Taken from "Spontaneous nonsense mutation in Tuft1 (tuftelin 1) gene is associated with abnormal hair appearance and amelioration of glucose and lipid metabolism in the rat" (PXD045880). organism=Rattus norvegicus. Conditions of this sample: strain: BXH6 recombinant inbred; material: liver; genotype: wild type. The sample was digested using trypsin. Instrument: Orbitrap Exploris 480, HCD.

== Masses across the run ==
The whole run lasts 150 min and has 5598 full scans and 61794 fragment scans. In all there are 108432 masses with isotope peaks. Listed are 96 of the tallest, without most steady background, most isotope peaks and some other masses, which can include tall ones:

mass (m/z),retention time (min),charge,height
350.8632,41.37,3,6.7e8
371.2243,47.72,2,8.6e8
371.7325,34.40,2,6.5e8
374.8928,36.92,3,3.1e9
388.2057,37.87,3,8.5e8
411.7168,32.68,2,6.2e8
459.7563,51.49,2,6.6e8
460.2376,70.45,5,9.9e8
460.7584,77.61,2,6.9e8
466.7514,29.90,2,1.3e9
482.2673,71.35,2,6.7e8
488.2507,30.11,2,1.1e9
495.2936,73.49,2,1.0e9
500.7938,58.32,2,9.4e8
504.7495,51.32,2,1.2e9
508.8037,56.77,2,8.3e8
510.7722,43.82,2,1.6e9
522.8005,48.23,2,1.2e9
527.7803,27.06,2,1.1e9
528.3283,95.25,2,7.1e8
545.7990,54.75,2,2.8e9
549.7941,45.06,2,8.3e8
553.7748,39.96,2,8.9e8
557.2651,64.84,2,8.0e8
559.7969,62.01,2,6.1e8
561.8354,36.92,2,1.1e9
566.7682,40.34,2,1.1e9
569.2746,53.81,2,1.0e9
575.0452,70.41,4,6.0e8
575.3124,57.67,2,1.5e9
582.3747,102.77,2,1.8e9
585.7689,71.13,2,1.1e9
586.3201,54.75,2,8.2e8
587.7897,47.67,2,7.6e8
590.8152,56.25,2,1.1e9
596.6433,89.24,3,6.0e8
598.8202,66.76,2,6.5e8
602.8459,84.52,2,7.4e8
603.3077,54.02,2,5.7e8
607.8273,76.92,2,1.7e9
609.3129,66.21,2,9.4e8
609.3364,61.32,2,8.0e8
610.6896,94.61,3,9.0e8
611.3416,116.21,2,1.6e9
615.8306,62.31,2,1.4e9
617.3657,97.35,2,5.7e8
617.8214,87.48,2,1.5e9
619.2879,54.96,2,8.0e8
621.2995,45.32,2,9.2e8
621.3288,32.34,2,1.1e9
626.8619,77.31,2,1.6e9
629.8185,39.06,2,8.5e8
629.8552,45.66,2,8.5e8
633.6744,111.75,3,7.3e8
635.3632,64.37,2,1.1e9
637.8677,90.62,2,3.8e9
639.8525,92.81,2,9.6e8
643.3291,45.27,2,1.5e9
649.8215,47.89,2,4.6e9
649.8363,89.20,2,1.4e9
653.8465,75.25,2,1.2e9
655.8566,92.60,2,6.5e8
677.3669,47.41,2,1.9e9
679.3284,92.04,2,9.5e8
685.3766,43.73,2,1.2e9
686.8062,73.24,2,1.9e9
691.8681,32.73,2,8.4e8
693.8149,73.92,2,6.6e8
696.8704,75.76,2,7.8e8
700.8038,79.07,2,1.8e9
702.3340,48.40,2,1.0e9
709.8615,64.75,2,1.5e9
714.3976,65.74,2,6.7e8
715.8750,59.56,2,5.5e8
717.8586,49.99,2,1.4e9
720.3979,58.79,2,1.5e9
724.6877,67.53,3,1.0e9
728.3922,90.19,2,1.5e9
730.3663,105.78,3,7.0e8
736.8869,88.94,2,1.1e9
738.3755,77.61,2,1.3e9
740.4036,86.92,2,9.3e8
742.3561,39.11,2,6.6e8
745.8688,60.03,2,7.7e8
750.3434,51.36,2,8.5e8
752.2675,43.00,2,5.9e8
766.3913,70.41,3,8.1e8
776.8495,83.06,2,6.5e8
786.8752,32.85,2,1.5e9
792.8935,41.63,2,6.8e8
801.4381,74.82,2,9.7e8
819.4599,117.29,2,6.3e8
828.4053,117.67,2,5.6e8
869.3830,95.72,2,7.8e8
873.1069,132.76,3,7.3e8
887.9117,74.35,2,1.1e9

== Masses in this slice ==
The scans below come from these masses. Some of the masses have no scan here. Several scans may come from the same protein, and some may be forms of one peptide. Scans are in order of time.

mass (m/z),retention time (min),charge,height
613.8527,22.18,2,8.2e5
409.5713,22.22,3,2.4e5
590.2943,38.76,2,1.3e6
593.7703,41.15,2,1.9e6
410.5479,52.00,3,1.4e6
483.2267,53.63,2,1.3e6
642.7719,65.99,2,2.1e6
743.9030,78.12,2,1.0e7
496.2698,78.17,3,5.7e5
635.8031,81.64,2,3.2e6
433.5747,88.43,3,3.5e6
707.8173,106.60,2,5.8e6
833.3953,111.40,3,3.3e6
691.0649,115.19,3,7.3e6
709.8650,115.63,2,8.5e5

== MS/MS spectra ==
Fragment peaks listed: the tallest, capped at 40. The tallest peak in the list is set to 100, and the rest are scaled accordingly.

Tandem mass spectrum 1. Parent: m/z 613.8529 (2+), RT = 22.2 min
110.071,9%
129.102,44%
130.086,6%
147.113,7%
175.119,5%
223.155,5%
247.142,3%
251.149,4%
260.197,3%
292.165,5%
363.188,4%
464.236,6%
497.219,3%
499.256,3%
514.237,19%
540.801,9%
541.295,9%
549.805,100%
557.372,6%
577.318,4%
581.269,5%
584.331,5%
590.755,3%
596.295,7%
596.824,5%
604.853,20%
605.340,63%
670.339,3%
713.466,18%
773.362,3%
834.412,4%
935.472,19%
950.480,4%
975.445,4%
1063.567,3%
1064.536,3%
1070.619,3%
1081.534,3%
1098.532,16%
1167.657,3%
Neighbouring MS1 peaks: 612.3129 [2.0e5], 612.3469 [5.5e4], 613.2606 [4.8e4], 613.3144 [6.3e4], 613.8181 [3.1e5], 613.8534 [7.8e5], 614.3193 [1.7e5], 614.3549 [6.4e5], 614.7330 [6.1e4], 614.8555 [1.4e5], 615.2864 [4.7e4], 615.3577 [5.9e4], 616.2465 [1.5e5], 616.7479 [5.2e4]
Suggested sequence: RNQDRPSLLK 90%
Ions assigned: y1 147.113; y2 260.197; y5 557.372; y6 713.466; b4 514.237; b5 670.339; b9^2+ 540.801; y1-H2O 129.102; y1-NH3 130.086; b8-NH3 950.480; b9-NH3 1063.567; prec-H2O^2+ 604.853; prec-NH3^2+ 605.340
Likely co-fragmented peptide: KYTEQITSEK (2+, m/z 613.82): b2 292.165; y3 363.188; y4 464.236; y5 577.318; y8 935.472; y9 1098.532

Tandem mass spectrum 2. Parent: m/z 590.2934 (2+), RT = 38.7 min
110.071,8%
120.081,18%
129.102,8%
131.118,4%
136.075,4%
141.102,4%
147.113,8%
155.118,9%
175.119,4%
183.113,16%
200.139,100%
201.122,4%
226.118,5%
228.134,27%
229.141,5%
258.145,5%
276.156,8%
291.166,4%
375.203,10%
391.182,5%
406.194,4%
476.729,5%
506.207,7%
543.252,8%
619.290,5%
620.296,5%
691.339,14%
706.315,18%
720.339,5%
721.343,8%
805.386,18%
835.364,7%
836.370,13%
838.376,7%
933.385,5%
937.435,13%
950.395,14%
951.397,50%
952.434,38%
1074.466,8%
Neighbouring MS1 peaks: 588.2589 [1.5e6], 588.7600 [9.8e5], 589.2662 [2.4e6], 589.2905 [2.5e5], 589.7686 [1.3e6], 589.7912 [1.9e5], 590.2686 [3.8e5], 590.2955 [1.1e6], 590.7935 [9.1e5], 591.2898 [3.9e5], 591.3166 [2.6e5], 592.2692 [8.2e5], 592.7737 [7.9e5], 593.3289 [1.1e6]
Suggested sequence: NLFVYHDSGK 99%
Ions assigned: y1 147.113; y3 291.166; y4 406.194; y5 543.252; y6 706.315; y7 805.386; y8^2+ 476.729; b2 228.134; b3 375.203; y1-H2O 129.102; a2 200.139; imm H 110.071; imm F 120.081; imm Y 136.075
Likely co-fragmented peptide: NLDDTIDDEK (2+, m/z 589.27): y2 276.156; y3 391.182; y4 506.207; y5 619.290; y6 720.339; y7 835.364; y8 950.395

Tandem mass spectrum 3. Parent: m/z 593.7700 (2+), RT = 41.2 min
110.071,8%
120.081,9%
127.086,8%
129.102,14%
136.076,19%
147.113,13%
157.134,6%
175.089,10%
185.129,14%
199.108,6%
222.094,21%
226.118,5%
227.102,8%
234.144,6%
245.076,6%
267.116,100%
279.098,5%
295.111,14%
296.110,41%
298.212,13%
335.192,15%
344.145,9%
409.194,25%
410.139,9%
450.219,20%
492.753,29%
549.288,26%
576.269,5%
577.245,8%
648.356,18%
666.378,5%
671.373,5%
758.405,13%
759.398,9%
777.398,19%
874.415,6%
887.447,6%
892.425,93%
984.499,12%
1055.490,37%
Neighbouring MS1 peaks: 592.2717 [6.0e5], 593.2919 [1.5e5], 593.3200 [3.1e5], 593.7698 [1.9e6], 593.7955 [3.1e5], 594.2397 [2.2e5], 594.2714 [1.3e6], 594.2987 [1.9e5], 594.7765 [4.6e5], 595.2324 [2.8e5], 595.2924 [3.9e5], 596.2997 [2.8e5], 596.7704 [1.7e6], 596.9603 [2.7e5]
Suggested sequence: MYDEVVDTSK 99%
Ions assigned: y1 147.113; y2 234.144; y3 335.192; y4 450.219; y5 549.288; y6 648.356; y7 777.398; y8 892.425; y9 1055.490; b2 295.111; b3 410.139; y1-H2O 129.102; y8-H2O 874.415; a2 267.116; int. DE 245.076; int. YD 279.098; int. DEV 344.145; imm Y 136.076

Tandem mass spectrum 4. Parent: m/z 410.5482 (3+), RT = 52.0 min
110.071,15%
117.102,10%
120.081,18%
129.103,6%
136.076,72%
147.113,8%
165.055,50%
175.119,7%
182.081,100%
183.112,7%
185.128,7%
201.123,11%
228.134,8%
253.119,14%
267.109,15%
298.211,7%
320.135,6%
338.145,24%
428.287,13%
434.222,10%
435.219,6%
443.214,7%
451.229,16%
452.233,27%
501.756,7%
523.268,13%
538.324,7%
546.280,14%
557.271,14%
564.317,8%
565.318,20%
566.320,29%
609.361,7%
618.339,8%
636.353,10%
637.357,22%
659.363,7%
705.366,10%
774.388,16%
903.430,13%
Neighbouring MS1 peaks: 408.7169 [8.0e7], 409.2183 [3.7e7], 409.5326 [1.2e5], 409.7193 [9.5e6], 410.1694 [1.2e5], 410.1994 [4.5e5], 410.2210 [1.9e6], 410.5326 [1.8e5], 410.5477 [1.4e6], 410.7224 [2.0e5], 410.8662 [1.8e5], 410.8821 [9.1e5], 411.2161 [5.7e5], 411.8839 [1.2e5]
Suggested sequence: VQVEDLSHFR 99%
Ions assigned: y1 175.119; y4 546.280; y5 659.363; y6 774.388; y7 903.430; y8^2+ 501.756; b2 228.134; y7-H2O^2+ 443.214; y9-NH3^2+ 557.271; imm H 110.071; imm F 120.081

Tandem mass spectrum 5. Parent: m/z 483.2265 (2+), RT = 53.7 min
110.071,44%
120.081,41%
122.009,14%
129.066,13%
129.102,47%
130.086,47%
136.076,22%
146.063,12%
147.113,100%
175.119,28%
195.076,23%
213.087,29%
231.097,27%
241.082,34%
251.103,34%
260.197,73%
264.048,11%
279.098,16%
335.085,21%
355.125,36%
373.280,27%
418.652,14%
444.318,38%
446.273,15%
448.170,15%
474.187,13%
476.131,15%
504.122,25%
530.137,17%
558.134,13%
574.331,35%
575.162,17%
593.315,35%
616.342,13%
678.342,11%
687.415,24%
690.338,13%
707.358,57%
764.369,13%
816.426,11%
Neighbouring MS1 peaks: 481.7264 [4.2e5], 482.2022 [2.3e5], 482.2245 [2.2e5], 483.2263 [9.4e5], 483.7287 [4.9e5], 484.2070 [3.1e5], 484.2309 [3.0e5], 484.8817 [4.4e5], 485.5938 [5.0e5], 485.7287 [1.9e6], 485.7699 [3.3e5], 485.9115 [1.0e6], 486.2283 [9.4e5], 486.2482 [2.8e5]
Suggested sequence: EENC(mmts)AILK 99%
Ions assigned: y1 147.113; y2 260.197; y3 373.280; y4 444.318; y5 593.315; y6 707.358; y1-H2O 129.102; y1-NH3 130.086; b2-H2O 241.082; b3-H2O 355.125; b4-H2O 504.122; b5-H2O 575.162; a2 231.097; int. NC(mmts) 264.048; int. NC(mmts)A 335.085; int. NC(mmts)AI 448.170

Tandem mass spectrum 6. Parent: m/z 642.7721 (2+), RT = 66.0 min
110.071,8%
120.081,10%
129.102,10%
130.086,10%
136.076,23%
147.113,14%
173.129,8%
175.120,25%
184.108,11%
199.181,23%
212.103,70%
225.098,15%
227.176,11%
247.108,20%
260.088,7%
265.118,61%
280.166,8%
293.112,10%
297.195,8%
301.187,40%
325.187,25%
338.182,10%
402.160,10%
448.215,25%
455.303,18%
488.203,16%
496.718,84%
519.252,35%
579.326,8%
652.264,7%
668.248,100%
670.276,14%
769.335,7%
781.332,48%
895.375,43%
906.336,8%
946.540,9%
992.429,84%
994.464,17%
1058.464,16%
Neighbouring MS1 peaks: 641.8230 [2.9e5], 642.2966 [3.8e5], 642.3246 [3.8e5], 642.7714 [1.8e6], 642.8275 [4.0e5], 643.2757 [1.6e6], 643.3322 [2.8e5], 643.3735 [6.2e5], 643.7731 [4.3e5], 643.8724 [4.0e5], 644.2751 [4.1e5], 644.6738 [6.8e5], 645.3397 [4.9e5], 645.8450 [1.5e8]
Suggested sequence: EYPNIC(mmts)AGTDR 99%
Ions assigned: y1 175.120; y4 448.215; y5 519.252; y6 668.248; y7 781.332; y8 895.375; y9 992.429; y9^2+ 496.718; b2 293.112; y9-NH3^2+ 488.203; a2 265.118; int. PN-CO 184.108; int. PN 212.103; int. PNI 325.187; imm Y 136.076

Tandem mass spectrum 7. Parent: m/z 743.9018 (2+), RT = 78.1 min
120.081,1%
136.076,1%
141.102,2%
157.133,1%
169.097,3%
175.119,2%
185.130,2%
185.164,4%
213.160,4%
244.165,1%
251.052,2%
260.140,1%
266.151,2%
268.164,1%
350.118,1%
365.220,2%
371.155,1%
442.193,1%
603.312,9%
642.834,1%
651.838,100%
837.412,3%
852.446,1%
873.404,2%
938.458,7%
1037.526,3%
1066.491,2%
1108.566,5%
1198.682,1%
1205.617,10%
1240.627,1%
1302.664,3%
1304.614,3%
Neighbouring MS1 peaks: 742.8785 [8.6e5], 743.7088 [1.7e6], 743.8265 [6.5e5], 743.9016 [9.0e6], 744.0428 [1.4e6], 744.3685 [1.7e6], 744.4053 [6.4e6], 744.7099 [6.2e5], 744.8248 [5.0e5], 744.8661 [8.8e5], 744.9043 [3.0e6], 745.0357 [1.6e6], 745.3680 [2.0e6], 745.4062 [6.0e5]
Suggested sequence: IAPPAVTGSLEFER 99%
Ions assigned: y1 175.119; y7 837.412; y8 938.458; y9 1037.526; y10 1108.566; y11 1205.617; y11^2+ 603.312; y12 1302.664; y12^2+ 651.838; b2 185.130; y12-H2O^2+ 642.834; a2 157.133; int. AP-CO 141.102; int. AP 169.097; int. APP 266.151; int. PAV 268.164; int. PPAV 365.220; imm F 120.081

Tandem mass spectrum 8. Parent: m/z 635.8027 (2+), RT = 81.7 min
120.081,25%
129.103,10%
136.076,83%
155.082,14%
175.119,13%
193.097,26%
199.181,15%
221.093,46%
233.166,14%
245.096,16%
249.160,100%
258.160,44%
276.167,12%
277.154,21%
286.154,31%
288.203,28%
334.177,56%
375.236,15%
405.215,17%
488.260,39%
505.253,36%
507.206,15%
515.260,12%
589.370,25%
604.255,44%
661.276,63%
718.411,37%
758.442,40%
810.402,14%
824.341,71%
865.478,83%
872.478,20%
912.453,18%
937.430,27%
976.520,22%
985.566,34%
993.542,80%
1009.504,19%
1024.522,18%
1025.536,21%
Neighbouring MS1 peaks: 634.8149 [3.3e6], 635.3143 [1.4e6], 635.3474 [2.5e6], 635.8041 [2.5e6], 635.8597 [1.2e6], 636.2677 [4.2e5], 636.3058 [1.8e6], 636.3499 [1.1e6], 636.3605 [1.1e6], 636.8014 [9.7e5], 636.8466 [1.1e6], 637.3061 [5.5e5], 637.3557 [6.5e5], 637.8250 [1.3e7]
Suggested sequence: GYLLYGPPGC(mmts)GK 99%
Ions assigned: y5 507.206; y6 604.255; y7 661.276; y8 824.341; y9 937.430; b2 221.093; b3 334.177; y1-H2O 129.103; a2 193.097; imm Y 136.076
Likely co-fragmented peptide: YIQFETLVTR (2+, m/z 635.35): y1 175.119; y2 276.167; b2 277.154; y3 375.236; b3 405.215; y5 589.370; y6 718.411; y7 865.478; y8 993.542

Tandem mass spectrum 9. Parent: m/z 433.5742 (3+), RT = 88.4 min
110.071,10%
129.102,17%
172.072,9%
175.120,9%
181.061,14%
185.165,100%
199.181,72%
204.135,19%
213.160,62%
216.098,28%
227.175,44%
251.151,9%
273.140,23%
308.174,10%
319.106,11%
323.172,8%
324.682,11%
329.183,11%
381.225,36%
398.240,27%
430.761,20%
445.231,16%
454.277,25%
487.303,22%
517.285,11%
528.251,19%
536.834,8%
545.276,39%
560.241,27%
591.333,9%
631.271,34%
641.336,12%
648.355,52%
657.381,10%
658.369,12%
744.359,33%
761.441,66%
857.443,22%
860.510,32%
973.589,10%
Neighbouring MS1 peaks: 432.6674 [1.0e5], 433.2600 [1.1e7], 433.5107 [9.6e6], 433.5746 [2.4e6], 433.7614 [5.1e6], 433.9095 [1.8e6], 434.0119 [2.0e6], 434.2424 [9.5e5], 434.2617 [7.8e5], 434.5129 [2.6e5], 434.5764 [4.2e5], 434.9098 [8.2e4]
Suggested sequence: SQLLLLAC(mmts)VHR 99%
Ions assigned: y1 175.120; y4 560.241; y5 631.271; y6 744.359; y7 857.443; b2 216.098; b3 329.183; imm H 110.071

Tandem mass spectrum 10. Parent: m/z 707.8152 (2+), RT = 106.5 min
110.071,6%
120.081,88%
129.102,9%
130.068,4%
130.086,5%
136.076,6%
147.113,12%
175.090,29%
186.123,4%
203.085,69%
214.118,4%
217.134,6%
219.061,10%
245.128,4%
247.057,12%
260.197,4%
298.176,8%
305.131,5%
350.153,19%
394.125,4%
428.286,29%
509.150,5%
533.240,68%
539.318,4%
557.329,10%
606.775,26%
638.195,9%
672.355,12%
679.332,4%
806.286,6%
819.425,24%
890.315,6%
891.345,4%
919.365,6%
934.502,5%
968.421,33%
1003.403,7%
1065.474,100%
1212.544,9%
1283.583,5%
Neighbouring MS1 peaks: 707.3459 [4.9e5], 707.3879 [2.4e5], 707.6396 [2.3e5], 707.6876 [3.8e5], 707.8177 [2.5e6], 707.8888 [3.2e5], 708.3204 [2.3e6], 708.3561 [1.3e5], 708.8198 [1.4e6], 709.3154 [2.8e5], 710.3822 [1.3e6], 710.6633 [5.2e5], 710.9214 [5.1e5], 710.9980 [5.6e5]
Suggested sequence: MAFPC(mmts)FDEPALK 99%
Ions assigned: y1 147.113; y2 260.197; y4 428.286; y5 557.329; y6 672.355; y7 819.425; y8 968.421; y9 1065.474; y9^2+ 533.240; y10 1212.544; y10^2+ 606.775; y11 1283.583; b2 203.085; b3 350.153; y1-H2O 129.102; y1-NH3 130.086; y5-H2O 539.318; a2 175.090; int. FP-CO 217.134; int. PC(mmts)-CO 219.061; int. FP 245.128; int. PC(mmts) 247.057; int. FPC(mmts) 394.125; int. PC(mmts)FD 509.150; int. PC(mmts)FDE 638.195; imm F 120.081

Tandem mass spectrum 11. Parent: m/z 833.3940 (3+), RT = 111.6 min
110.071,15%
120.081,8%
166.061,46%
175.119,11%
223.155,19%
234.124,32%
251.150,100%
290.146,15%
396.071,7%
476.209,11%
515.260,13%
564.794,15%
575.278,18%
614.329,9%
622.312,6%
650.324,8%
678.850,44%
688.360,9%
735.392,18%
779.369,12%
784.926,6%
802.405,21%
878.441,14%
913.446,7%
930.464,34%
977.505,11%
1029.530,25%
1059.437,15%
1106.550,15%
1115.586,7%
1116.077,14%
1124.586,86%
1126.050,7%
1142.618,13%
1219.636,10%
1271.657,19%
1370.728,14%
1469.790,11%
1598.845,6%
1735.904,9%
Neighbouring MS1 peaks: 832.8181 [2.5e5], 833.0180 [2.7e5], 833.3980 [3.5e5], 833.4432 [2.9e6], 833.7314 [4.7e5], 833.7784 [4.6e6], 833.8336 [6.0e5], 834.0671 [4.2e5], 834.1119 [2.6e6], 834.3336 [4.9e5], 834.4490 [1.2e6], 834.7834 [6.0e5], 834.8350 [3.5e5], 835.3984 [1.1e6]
Suggested sequence: AAVGTAC(mmts)GLALGNYDDLYHWSVR 60%; alternatively other 40%
Ions assigned: y1 175.119; imm H 110.071

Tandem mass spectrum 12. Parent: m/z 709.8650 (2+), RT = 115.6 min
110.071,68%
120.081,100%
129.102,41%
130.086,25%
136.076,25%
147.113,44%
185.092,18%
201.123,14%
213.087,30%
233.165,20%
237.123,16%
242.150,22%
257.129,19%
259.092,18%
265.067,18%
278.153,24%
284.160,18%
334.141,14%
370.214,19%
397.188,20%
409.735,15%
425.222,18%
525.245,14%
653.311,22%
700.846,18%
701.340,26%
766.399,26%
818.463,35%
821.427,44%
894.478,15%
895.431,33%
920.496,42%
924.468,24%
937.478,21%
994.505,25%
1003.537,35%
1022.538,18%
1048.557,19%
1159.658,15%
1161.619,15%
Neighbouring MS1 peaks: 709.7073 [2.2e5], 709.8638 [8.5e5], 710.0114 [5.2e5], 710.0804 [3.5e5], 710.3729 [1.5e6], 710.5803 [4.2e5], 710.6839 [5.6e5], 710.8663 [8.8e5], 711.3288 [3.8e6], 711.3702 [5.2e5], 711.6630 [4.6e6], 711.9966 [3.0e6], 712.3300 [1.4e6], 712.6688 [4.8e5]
Suggested sequence: MNRPAPVEVSYR 65%; alternatively QQREQVEKNMK picked at isotope +1 5%; alternatively other 30%
Different peptides fit this precursor.
Ions assigned (top candidate): y3 425.222; y8 920.496; b7 766.399; b8 895.431; b9 994.505; prec-H2O^2+ 700.846; prec-NH3^2+ 701.340; imm Y 136.076

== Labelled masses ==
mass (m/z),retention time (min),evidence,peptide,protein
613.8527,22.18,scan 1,RNQDRPSLLK,Cers2
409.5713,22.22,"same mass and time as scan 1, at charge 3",RNQDRPSLLK,Cers2
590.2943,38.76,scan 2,NLFVYHDSGK,Adap2
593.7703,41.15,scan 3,MYDEVVDTSK,Aacs
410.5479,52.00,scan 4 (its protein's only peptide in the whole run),VQVEDLSHFR,Nsun4 (rests on one peptide)
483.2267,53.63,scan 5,EENC(mmts)AILK,Thop1
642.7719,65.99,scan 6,EYPNIC(mmts)AGTDR,Upp1
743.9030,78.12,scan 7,IAPPAVTGSLEFER,Mgst2
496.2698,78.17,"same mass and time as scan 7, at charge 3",IAPPAVTGSLEFER,Mgst2
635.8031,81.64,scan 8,GYLLYGPPGC(mmts)GK,Bcs1l
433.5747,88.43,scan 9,SQLLLLAC(mmts)VHR,Erap1
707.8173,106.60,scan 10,MAFPC(mmts)FDEPALK,Erap1
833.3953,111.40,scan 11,AAVGTAC(mmts)GLALGNYDDLYHWSVR (uncertain),"Aacs, if the peptide is right"
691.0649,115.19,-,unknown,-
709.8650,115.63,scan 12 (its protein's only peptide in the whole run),MNRPAPVEVSYR (uncertain),"Ptp4a3, if the peptide is right (rests on one peptide)"

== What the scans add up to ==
- Scans 9 and 10: 2 peptides of Endoplasmic reticulum aminopeptidase 1 (Erap1, Q9JJ22). These scans cover residues 178-189 and 718-728 of its 930 residues.